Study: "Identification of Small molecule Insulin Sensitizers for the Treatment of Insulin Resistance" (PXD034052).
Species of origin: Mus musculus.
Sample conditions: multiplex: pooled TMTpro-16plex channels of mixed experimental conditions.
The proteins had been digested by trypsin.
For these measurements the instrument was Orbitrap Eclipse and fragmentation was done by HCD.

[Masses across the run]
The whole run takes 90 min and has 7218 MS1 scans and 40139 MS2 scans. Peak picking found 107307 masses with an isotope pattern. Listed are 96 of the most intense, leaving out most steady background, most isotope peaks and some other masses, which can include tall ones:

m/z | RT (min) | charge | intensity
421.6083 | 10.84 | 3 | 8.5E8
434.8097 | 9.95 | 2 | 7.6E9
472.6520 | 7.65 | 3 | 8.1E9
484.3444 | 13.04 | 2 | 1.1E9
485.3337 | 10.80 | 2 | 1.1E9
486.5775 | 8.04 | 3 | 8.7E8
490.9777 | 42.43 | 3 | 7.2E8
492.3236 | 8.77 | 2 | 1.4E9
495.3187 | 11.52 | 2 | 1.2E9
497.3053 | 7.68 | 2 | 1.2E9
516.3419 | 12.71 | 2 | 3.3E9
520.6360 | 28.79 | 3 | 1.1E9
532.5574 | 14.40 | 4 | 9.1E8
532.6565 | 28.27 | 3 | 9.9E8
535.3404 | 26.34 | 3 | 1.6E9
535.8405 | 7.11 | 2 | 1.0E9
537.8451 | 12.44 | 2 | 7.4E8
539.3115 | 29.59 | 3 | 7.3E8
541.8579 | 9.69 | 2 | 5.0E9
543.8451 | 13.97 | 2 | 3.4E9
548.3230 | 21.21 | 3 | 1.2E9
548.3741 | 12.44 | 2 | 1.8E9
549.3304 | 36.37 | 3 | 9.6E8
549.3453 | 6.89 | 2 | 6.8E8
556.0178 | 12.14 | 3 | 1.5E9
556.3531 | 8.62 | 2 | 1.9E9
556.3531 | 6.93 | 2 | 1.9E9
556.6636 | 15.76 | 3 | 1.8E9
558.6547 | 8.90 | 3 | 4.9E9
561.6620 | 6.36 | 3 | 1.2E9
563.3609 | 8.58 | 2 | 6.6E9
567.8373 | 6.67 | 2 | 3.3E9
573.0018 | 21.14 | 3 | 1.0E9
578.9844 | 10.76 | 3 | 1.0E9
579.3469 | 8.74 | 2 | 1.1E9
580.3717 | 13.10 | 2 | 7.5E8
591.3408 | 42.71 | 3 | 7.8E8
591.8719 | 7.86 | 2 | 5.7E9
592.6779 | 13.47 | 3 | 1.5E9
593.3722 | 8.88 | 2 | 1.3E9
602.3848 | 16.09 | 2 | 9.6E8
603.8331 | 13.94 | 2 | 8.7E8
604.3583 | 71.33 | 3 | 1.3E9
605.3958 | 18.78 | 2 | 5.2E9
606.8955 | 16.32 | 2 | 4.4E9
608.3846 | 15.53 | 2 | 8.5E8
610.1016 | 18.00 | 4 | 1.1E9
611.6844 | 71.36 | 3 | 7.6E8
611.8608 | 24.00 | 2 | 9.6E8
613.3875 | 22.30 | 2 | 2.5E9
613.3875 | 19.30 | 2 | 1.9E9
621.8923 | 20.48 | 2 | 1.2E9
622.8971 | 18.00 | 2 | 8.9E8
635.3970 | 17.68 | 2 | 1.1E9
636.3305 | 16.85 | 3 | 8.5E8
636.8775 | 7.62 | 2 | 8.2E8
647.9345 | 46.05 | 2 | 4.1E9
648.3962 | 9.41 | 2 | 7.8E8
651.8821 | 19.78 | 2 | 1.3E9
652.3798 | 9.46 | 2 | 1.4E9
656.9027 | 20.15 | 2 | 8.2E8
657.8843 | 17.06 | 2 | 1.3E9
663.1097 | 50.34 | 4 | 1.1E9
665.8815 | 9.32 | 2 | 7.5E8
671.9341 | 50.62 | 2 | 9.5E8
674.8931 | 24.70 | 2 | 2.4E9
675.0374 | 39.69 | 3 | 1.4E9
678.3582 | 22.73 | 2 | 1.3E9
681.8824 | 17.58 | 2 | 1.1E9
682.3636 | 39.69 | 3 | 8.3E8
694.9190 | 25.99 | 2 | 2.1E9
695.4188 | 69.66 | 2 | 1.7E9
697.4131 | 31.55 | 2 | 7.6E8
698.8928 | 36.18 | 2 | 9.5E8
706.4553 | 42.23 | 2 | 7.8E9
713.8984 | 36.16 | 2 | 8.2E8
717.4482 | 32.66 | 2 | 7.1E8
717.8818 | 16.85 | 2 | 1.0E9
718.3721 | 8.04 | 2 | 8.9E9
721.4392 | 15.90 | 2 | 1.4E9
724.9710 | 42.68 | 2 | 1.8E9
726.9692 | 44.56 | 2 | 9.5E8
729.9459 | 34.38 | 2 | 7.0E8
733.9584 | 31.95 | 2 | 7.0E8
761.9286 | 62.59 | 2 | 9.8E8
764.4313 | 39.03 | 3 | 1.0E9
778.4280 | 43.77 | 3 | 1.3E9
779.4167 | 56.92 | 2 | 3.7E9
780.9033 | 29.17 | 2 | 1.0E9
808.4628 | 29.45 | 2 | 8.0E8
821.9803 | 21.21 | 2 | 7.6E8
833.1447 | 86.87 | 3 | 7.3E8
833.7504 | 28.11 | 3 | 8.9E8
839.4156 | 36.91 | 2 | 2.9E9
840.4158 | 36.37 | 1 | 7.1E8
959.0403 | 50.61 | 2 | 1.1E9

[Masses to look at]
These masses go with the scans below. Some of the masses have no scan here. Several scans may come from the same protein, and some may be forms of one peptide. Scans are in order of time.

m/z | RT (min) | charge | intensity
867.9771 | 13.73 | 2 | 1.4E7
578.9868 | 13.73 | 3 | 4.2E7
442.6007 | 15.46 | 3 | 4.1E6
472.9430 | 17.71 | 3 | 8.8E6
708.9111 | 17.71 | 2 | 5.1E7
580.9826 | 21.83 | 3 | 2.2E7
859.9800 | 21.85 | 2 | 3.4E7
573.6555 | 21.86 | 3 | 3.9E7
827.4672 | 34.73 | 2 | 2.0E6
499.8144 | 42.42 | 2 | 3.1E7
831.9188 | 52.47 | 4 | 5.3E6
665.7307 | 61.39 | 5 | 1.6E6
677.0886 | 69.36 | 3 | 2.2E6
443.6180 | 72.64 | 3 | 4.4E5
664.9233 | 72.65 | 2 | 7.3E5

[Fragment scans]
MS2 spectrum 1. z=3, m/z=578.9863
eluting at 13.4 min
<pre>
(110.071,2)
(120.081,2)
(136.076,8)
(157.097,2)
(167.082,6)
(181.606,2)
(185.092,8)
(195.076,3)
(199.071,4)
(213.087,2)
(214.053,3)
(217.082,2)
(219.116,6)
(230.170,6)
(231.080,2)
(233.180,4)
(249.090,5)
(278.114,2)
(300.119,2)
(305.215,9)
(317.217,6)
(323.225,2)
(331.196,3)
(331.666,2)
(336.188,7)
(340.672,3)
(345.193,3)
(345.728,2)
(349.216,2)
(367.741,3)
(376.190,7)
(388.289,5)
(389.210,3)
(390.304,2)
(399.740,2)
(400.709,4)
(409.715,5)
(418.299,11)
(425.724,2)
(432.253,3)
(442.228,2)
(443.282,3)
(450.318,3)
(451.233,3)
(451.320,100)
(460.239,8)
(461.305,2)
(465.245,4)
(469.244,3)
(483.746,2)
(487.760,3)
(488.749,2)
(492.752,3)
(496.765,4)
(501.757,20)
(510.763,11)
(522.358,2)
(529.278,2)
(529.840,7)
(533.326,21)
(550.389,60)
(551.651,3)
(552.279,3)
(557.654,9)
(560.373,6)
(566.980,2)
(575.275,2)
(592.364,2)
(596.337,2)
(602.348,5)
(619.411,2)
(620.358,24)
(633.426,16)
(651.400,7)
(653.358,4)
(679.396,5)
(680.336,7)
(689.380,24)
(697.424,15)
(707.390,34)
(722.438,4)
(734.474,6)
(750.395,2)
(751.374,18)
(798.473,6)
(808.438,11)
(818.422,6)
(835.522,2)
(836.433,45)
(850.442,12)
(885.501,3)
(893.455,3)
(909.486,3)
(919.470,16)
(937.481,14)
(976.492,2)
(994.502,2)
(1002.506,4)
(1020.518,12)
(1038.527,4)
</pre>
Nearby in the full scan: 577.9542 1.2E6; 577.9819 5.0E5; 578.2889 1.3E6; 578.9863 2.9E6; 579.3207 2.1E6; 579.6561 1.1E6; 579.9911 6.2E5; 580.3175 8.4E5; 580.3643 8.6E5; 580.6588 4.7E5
Peptide matches:
* (+304.21)-LDSSETTM(+15.99)VK(+304.21) (confidence 99%)
Fragment annotation: internal SE-H2O 199.07; internal SE 217.08; internal TM(+15.99)-H2O 231.08; internal TM(+15.99) 249.09; whole tag 305.22; y_3-CH4SO^2 317.22; y_3^2 349.22; y_4-CH4SO^2 367.74; a_1 390.30; y_4^2 399.74; b_1 418.30; y_1 451.32; b_2 533.33; y_2 550.39; precursor-CH4SO^3 557.65; a_3 592.36; b_3-H2O 602.35; b_3 620.36; y_3-CH4SO 633.43; a_4 679.40; b_4-H2O 689.38; y_3 697.42; b_4 707.39; y_4-CH4SO 734.47; y_4 798.47; a_5 808.44; b_5-H2O 818.42; y_5-CH4SO 835.52; b_5 836.43; a_6 909.49; b_6-H2O 919.47; b_6 937.48; b_7-H2O 1020.52; b_7 1038.53

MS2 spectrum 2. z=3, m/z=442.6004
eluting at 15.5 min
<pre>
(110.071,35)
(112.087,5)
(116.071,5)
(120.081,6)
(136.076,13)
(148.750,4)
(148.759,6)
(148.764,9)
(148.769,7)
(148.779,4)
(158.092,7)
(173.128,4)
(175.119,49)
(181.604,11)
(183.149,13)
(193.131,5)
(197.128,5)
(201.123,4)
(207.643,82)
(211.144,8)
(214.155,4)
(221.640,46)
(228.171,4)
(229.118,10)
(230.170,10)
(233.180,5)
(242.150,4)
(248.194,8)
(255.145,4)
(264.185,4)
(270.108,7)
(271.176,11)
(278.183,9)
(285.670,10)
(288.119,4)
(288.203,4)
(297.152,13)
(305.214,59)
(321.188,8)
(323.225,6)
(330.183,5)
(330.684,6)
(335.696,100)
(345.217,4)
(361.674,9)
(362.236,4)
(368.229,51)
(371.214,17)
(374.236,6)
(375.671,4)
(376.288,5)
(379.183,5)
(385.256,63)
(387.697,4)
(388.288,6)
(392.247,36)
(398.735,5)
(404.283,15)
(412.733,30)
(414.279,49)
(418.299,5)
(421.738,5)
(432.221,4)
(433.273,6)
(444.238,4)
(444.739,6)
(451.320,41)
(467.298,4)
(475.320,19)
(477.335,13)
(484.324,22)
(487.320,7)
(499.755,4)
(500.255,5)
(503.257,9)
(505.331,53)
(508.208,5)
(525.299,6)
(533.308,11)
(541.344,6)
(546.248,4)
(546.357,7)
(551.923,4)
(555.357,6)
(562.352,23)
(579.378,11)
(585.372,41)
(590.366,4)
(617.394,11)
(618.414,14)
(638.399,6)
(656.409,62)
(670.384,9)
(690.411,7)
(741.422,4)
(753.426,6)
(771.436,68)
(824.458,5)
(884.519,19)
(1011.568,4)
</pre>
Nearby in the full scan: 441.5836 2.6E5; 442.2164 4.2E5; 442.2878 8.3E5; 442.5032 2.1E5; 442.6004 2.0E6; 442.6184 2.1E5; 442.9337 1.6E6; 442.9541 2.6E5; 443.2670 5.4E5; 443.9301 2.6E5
Peptide matches:
* (+304.21)-HLDATVPLR (confidence 99%)
Fragment annotation: H immonium 110.07; R-NH3 immonium 112.09; y_1-NH3 158.09; internal TV-CO 173.13; y_1 175.12; internal PL-CO 183.15; y_3^2 193.13; internal VP 197.13; internal TV 201.12; internal PL 211.14; b_1^2 221.64; internal LD 229.12; internal DAT-H2O 270.11; y_2-NH3 271.18; b_2^2 278.18; internal DAT 288.12; y_2 288.20; whole tag 305.21; b_3^2 335.70; y_3-NH3 368.23; b_4^2 371.21; y_3 385.26; b_5-H2O^2 412.73; a_1 414.28; b_5^2 421.74; y_4-NH3 467.30; y_4 484.32; b_2 555.36; y_5 585.37; y_6-H2O 638.40; y_6 656.41; b_3 670.38; b_4 741.42; y_7-H2O 753.43; y_7 771.44; b_5-H2O 824.46; y_8 884.52

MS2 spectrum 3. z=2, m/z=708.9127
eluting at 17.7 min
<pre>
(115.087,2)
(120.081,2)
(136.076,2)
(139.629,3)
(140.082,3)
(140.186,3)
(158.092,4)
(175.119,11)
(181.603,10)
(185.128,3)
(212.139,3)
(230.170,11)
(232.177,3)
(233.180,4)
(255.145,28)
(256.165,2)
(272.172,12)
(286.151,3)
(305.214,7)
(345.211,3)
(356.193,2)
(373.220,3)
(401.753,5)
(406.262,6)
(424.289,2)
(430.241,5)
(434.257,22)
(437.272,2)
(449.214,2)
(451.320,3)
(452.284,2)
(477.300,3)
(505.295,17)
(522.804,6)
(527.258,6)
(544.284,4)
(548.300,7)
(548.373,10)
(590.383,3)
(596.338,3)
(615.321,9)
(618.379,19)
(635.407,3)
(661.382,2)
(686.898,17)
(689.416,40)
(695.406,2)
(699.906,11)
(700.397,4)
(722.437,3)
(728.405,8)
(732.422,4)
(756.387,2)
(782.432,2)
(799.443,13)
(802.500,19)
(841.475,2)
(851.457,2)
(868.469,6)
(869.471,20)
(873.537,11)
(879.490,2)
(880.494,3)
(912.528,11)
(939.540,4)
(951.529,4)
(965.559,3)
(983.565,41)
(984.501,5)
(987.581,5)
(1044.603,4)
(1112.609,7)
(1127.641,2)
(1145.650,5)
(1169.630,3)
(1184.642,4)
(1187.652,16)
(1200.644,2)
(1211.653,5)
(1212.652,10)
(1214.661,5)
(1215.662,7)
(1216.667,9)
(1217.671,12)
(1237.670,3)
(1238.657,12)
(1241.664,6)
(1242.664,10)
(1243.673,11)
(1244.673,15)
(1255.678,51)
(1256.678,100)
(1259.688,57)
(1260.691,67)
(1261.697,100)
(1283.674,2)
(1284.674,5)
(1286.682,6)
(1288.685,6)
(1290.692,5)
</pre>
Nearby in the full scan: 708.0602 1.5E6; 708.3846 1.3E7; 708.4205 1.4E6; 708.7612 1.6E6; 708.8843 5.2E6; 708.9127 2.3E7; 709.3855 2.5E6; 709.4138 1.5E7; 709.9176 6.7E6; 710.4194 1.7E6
Peptide matches:
* (+304.21)-EALALANGTPR (confidence 99%)
Fragment annotation: y_1-NH3 158.09; y_1 175.12; y_2-NH3 255.15; internal ALA 256.17; y_2 272.17; whole tag 305.21; y_3-NH3 356.19; y_3 373.22; a_1 406.26; y_4 430.24; b_1 434.26; a_2 477.30; b_2 505.30; y_5-NH3 527.26; y_5 544.28; a_3 590.38; y_6 615.32; b_3 618.38; b_4 689.42; precursor-H2O^2 699.91; precursor-NH3^2 700.40; y_7 728.41; y_8 799.44; b_5 802.50; b_6 873.54; y_9 912.53; y_10-H2O 965.56; y_10 983.57; b_7 987.58; b_8 1044.60; b_9-H2O 1127.64; b_9 1145.65

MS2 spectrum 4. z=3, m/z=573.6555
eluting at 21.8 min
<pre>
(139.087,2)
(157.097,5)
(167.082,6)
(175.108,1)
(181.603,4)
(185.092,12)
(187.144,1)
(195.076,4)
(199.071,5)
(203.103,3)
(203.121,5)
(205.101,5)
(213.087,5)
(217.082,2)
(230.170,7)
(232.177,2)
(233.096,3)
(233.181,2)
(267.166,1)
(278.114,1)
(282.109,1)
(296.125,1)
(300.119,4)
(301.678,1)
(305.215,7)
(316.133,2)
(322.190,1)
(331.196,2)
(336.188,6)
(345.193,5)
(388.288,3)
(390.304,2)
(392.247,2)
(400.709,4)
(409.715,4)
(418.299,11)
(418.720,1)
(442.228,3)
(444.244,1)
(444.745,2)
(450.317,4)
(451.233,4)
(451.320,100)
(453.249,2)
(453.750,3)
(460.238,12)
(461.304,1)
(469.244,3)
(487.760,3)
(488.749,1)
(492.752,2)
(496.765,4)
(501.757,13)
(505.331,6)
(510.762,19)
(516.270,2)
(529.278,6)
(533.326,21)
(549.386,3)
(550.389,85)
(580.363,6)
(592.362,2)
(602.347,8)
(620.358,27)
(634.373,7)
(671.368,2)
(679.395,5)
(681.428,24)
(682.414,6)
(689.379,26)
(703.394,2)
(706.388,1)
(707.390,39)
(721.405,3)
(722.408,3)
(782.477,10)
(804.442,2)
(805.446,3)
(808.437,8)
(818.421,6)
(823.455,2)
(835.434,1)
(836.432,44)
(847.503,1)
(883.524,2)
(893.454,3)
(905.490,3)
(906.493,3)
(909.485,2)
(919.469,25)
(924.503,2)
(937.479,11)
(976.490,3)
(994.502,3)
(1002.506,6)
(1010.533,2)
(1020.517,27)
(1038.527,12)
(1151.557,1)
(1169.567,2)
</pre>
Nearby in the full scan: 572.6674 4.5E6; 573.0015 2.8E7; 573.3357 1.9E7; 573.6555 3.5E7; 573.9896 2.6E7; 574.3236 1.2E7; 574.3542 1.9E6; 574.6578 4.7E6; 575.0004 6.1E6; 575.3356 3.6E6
Relative to scan 1, the neutral mass is about 15.99 Da lighter. Recurring here: scan 1's b_2, b_3, b_4, b_5, b_6, b_7, y_1 and y_2. Moved by the same mass: that scan's y_3 to 681.43, y_4 to 782.48.
Peptide matches:
* (+304.21)-LDSSETTMVK(+304.21) (confidence 99%)
Fragment annotation: internal TT-CO 175.11; internal TT-H2O 185.09; internal SE-H2O 199.07; internal TT 203.10; internal TM-CO 205.10; internal SE 217.08; internal TM 233.10; whole tag 305.22; a_1 390.30; b_1 418.30; y_1 451.32; a_2 505.33; b_2 533.33; y_2 550.39; a_3 592.36; b_3-H2O 602.35; b_3 620.36; a_4 679.40; y_3 681.43; b_4-H2O 689.38; b_4 707.39; y_4 782.48; a_5 808.44; b_5-H2O 818.42; b_5 836.43; y_5 883.52; a_6 909.49; b_6-H2O 919.47; b_6 937.48; a_7 1010.53; b_7-H2O 1020.52; b_7 1038.53; b_8-H2O 1151.56; b_8 1169.57

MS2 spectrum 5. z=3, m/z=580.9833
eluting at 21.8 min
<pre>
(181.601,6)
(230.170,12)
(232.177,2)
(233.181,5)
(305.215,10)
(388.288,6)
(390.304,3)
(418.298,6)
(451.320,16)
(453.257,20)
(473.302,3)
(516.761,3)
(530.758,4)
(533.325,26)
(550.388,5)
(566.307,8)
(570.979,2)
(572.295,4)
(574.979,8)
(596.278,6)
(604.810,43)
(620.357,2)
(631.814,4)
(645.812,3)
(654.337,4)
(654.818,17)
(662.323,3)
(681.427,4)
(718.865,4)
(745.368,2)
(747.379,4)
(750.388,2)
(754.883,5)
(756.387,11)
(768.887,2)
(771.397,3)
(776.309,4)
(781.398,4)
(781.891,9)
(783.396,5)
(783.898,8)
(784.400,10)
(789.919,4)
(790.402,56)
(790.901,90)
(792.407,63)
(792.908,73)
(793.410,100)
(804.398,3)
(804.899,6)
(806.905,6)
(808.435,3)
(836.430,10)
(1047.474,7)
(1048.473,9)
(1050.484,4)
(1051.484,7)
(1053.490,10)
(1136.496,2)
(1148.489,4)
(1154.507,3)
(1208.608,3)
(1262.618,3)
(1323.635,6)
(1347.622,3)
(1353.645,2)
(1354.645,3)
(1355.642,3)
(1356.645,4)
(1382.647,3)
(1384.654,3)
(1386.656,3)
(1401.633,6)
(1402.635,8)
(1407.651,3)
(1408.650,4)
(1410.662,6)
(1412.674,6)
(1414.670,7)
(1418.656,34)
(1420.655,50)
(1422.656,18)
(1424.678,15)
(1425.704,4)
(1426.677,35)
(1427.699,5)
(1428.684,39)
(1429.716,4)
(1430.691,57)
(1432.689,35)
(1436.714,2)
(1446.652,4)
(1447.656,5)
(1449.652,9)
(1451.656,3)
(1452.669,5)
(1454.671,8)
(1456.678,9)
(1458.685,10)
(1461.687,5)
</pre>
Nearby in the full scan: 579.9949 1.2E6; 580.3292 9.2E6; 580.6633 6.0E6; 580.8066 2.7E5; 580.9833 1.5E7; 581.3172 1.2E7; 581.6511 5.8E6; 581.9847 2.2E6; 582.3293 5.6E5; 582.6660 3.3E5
Peptide matches: no reliable match

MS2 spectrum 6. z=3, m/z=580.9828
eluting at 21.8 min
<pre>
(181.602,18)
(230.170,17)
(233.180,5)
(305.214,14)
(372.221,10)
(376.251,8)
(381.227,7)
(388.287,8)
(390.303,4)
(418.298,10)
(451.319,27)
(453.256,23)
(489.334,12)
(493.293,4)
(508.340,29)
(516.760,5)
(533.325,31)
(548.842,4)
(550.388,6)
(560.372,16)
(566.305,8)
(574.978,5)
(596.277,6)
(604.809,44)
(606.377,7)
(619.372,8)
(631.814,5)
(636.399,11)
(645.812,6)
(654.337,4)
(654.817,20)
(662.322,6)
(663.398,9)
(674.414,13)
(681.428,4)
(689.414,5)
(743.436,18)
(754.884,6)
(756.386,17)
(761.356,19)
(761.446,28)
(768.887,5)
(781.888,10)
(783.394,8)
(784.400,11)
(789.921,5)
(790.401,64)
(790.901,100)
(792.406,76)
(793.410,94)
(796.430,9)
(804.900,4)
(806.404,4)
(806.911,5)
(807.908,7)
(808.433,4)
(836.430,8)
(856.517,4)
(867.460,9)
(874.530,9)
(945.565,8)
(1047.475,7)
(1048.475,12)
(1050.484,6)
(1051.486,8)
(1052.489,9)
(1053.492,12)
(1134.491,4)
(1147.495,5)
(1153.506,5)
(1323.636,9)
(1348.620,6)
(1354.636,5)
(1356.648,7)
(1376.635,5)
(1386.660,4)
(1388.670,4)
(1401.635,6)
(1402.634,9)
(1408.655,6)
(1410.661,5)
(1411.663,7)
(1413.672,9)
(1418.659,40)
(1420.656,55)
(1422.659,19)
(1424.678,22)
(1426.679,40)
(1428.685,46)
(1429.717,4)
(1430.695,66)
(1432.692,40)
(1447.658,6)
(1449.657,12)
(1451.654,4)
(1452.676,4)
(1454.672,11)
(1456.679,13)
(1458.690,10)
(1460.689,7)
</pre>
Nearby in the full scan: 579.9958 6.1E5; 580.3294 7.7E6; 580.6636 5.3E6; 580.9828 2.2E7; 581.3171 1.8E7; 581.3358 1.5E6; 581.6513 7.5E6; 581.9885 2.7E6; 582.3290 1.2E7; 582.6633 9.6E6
Peptide matches: unknown

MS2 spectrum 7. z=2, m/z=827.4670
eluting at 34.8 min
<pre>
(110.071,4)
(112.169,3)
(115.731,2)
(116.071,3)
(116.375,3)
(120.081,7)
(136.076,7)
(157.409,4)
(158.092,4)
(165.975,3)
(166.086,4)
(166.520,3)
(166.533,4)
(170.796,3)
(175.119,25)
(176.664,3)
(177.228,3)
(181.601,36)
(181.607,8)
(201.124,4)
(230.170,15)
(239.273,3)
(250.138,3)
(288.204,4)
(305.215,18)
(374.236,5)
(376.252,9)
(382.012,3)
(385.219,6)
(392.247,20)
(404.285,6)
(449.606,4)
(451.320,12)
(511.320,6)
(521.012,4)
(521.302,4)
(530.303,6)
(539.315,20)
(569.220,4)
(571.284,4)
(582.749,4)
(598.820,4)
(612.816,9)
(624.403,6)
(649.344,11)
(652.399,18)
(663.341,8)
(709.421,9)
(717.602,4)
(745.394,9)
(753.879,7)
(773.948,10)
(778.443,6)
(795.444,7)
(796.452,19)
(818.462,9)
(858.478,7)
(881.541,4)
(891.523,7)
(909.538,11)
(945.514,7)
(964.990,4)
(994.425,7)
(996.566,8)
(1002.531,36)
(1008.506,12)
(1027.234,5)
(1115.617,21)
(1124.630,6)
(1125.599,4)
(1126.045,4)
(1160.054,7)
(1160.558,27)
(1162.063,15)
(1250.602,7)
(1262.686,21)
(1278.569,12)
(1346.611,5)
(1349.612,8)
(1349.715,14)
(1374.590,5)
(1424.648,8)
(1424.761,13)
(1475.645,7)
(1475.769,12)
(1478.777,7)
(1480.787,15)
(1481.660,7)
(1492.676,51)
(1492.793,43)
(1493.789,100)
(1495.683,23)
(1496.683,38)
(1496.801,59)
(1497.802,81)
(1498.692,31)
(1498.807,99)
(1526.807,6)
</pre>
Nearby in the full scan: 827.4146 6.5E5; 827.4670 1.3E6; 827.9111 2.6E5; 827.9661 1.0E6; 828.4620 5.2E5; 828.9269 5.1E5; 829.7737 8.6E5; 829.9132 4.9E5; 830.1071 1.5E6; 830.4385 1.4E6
Peptide matches:
* (+304.21)-SFLGSISQQNIR (confidence 99%)
Fragment annotation: F immonium 120.08; y_1-NH3 158.09; y_1 175.12; y_2 288.20; whole tag 305.22; y_3-NH3 385.22; b_1 392.25; a_2 511.32; b_2-H2O 521.30; y_4 530.30; b_2 539.32; a_3 624.40; b_3 652.40; b_4 709.42; y_6 745.39; b_5-H2O 778.44; b_5 796.45; precursor-H2O^2 818.46; y_7 858.48; a_6 881.54; b_6-H2O 891.52; b_6 909.54; y_8 945.51; b_7 996.57; y_9 1002.53; y_10 1115.62; b_8 1124.63; y_11 1262.69

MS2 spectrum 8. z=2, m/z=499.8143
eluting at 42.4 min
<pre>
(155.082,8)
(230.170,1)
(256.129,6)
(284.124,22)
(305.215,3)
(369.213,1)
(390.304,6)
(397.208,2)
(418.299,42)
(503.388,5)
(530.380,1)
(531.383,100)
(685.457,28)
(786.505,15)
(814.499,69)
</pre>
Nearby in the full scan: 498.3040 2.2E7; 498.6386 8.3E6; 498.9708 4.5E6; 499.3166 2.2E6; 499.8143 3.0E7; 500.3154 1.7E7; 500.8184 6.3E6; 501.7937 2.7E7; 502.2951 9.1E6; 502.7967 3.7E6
Peptide matches:
* (+304.21)-LLPTGPP (confidence 90%)
Fragment annotation: internal GP 155.08; internal PTG 256.13; whole tag 305.22; internal LPTG 369.21; a_1 390.30; b_1 418.30; a_2 503.39; b_2 531.38; b_5 786.51

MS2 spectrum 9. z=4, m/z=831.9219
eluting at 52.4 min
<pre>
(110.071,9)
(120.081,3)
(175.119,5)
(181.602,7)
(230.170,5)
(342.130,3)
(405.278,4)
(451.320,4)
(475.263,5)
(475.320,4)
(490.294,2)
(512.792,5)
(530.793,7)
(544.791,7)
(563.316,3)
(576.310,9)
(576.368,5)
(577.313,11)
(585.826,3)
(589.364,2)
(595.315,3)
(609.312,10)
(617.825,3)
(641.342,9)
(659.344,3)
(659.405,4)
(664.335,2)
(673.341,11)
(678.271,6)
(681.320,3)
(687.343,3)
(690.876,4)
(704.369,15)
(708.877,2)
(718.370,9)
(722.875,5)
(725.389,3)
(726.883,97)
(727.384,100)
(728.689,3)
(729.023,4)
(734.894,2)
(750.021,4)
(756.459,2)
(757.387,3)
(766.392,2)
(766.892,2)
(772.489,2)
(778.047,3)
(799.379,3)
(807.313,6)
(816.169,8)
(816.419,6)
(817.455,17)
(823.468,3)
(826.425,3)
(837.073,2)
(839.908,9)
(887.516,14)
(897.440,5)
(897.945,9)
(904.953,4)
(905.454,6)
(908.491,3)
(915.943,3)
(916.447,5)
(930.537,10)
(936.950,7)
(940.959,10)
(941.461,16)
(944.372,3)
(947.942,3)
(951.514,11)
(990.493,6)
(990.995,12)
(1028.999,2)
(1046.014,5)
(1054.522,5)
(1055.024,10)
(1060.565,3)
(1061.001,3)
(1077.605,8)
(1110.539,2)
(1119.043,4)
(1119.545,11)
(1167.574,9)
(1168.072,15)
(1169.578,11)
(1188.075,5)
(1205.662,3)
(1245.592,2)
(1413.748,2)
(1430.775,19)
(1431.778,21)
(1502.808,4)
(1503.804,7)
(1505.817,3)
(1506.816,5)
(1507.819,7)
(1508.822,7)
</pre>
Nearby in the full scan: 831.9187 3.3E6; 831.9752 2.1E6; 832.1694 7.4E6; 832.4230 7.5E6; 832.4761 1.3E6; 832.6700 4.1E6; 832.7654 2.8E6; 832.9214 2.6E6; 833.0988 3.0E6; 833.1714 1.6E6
Peptide matches:
* (+304.21)-GLTM(+15.99)LDHEQVSPEDPGAQFLIQTGSVGR plus a sodium ion in place of a proton (+21.982 Da), site not determined (confidence 90%)
Fragment annotation: H immonium 110.07; F immonium 120.08; y_1 175.12; y_5 475.26; b_2 475.32; y_10-NH3^2 530.79; b_7^2 544.79; y_6 576.31; b_3 576.37; b_8^2 609.31; b_4-CH4SO 659.41; b_9-H2O^2 664.34; b_9^2 673.34; y_7-NH3 687.34; y_7 704.37; b_10^2 722.88; b_11-H2O^2 757.39; b_11^2 766.39; b_11^2 13C 766.89; b_5-CH4SO 772.49; y_8 817.46; y_16-H2O^2 839.91; b_6-CH4SO 887.52; y_17^2 897.44; y_17^2 13C 897.95; y_9 930.54; y_18^2 940.96; y_18^2 13C 941.46; b_14^2 947.94; b_6 951.51; y_19^2 990.49; y_19^2 13C 991.00; y_20-NH3^2 1046.01; y_20^2 1054.52; y_20^2 13C 1055.02; y_10 1077.61; y_21-NH3^2 1110.54; y_21^2 1119.04; y_11 1205.66; b_20-H2O^2 1245.59; y_14-NH3 1413.75; y_14 1430.78; y_14 13C 1431.78

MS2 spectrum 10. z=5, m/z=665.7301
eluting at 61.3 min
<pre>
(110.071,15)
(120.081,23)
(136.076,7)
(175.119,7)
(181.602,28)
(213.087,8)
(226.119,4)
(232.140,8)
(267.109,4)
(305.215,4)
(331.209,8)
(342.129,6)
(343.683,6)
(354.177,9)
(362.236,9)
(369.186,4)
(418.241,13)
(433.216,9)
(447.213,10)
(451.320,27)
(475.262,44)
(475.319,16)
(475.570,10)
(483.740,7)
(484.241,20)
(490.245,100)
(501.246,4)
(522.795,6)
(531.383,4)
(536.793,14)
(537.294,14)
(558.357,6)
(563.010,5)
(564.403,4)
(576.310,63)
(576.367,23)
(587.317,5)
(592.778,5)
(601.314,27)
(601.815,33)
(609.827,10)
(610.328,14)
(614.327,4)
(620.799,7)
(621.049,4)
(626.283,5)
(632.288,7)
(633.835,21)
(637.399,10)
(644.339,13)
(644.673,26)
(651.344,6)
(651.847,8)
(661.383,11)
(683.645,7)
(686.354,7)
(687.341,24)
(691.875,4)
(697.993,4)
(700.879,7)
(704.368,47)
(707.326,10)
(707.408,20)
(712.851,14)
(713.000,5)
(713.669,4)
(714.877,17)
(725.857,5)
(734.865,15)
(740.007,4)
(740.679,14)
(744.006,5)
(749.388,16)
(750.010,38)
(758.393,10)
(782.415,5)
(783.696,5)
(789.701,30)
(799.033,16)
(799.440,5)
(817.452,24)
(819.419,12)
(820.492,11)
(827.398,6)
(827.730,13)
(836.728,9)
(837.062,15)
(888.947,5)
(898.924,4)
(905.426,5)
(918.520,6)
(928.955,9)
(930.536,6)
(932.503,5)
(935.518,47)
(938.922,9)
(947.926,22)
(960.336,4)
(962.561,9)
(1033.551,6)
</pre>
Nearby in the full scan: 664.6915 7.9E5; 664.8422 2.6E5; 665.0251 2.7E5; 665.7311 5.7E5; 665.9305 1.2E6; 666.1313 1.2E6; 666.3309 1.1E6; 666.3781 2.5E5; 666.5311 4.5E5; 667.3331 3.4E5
Same neutral mass as scan 9, at another charge, but 9 min later. A modification may sit on another residue here, which would move the fragments between the two sites. Shared peaks include scan 9's b_3, b_14^2, y_1, y_5, y_6, y_7, y_8 and y_9.
Peptide matches:
* (+304.21)-GLTMLDHEQVSPEDPGAQFLIQTGSVGR, carrying a calcium ion in place of two protons (+37.947 Da) at an undetermined site (confidence 90%)
Fragment annotation: H immonium 110.07; F immonium 120.08; y_1 175.12; internal DP 213.09; internal PGA 226.12; y_2 232.14; internal HE 267.11; whole tag 305.22; y_3 331.21; y_7-H2O^2 343.68; internal PGAQ 354.18; b_1 362.24; y_4 418.24; y_5 475.26; b_2 475.32; internal PGAQF 501.25; b_7^2 536.79; b_7^2 13C 537.29; b_3-H2O 558.36; y_6 576.31; b_3 576.37; b_8^2 601.31; b_8^2 13C 601.82; internal PGAQFL 614.33; y_7-H2O 686.35; y_7-NH3 687.34; y_7 704.37; b_4 707.41; b_10^2 714.88; b_11-H2O^2 749.39; b_11^2 758.39; y_8-H2O 799.44; y_8 817.45; b_5 820.49; y_17^2 905.43; y_9 930.54; b_6 935.52; b_14-H2O^2 938.92; b_14^2 947.93

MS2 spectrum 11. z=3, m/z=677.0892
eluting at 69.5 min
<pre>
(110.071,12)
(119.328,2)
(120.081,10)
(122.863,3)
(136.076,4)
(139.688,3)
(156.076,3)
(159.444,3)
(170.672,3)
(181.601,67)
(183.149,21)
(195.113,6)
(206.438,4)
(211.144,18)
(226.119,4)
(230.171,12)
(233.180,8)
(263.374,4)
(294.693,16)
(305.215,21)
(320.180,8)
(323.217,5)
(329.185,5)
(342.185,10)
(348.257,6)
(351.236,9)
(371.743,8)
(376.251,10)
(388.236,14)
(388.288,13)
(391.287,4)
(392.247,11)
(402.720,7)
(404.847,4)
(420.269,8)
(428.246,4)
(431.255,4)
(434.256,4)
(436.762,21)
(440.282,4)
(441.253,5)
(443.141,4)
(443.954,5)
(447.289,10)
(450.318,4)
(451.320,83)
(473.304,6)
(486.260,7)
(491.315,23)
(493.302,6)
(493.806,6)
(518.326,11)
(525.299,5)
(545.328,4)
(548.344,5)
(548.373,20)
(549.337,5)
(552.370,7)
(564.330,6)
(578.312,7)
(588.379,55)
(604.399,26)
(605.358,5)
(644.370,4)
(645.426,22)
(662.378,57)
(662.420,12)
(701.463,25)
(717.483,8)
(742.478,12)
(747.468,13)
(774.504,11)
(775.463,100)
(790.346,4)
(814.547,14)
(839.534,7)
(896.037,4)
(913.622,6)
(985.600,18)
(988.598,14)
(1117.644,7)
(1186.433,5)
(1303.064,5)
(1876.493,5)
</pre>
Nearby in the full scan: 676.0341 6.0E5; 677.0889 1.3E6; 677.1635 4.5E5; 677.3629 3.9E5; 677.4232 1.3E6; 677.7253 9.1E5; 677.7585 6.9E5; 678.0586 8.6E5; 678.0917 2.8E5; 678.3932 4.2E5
Peptide matches:
* (+304.21)-AAASGLPLMVIIHK(+304.21) (confidence 99%)
Fragment annotation: H immonium 110.07; internal LP-CO 183.15; internal LP 211.14; y_2^2 294.69; whole tag 305.22; internal ASGL 329.19; internal PLM 342.19; a_1 348.26; y_3^2 351.24; b_1 376.25; internal PLMV 441.25; b_2 447.29; y_1 451.32; b_3 518.33; y_2 588.38; b_4 605.36; b_5-H2O 644.37; b_5 662.38; y_3 701.46; y_11-H2O^2 747.47; b_6 775.46; y_4 814.55; y_5 913.62; b_8 985.60

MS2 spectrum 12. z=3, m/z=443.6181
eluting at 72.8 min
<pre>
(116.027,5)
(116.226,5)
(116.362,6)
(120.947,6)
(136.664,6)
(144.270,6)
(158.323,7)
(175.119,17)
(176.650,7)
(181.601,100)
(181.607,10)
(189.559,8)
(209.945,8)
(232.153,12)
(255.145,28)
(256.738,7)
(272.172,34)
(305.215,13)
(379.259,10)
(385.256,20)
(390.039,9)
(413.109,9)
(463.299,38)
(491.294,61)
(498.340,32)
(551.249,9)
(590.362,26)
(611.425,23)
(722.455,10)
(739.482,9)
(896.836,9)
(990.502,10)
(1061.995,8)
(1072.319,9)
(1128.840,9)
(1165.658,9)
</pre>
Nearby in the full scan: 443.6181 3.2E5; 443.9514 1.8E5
Peptide matches:
* (+304.21)-WVQLLIPR (confidence 99%)
Fragment annotation: y_1 175.12; y_2-NH3 255.15; y_2 272.17; whole tag 305.22; y_3 385.26; a_1 463.30; b_1 491.29; y_4 498.34; b_2 590.36; y_5 611.43; y_6-NH3 722.46; y_6 739.48

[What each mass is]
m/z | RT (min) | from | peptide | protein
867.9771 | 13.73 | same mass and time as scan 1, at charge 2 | (+304.21)-LDSSETTM(+15.99)VK(+304.21) | Sae1
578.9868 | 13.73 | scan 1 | (+304.21)-LDSSETTM(+15.99)VK(+304.21) | Sae1
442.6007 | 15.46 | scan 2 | (+304.21)-HLDATVPLR | Pih1d1
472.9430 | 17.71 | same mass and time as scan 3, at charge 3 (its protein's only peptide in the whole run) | (+304.21)-EALALANGTPR | Aldh16a1 (rests on one peptide)
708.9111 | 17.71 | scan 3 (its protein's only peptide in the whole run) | (+304.21)-EALALANGTPR | Aldh16a1 (rests on one peptide)
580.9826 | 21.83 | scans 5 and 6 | unlabelled | -
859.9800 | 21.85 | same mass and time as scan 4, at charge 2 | (+304.21)-LDSSETTMVK(+304.21) | Sae1
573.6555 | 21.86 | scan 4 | (+304.21)-LDSSETTMVK(+304.21) | Sae1
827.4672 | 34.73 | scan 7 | (+304.21)-SFLGSISQQNIR | Pih1d1
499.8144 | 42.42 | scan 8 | (+304.21)-LLPTGPP | Zdhhc5
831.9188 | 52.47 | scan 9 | (+304.21)-GLTM(+15.99)LDHEQVSPEDPGAQFLIQTGSVGR and a sodium ion in place of a proton (+21.982 Da), position not fixed by the fragments | Sae1
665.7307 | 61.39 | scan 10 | (+304.21)-GLTMLDHEQVSPEDPGAQFLIQTGSVGR with a calcium ion in place of two protons (+37.947 Da) (unlocalised) | Sae1
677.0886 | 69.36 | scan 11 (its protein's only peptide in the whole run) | (+304.21)-AAASGLPLMVIIHK(+304.21) | Txndc12 (rests on one peptide)
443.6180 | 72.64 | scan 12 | (+304.21)-WVQLLIPR | Psme3
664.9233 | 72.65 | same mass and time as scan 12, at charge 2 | (+304.21)-WVQLLIPR | Psme3

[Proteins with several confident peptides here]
- Scans 1, 4, 9 and 10: 2 peptides of SUMO-activating enzyme subunit 1 (Sae1, Q9R1T2). These scans cover residues 66-93 and 203-212 of its 350 residues.
- Scans 2 and 7: 2 peptides of PIH1 domain-containing protein 1 (Pih1d1, Q9CQJ2). These scans cover residues 169-180 and 254-262 of its 290 residues.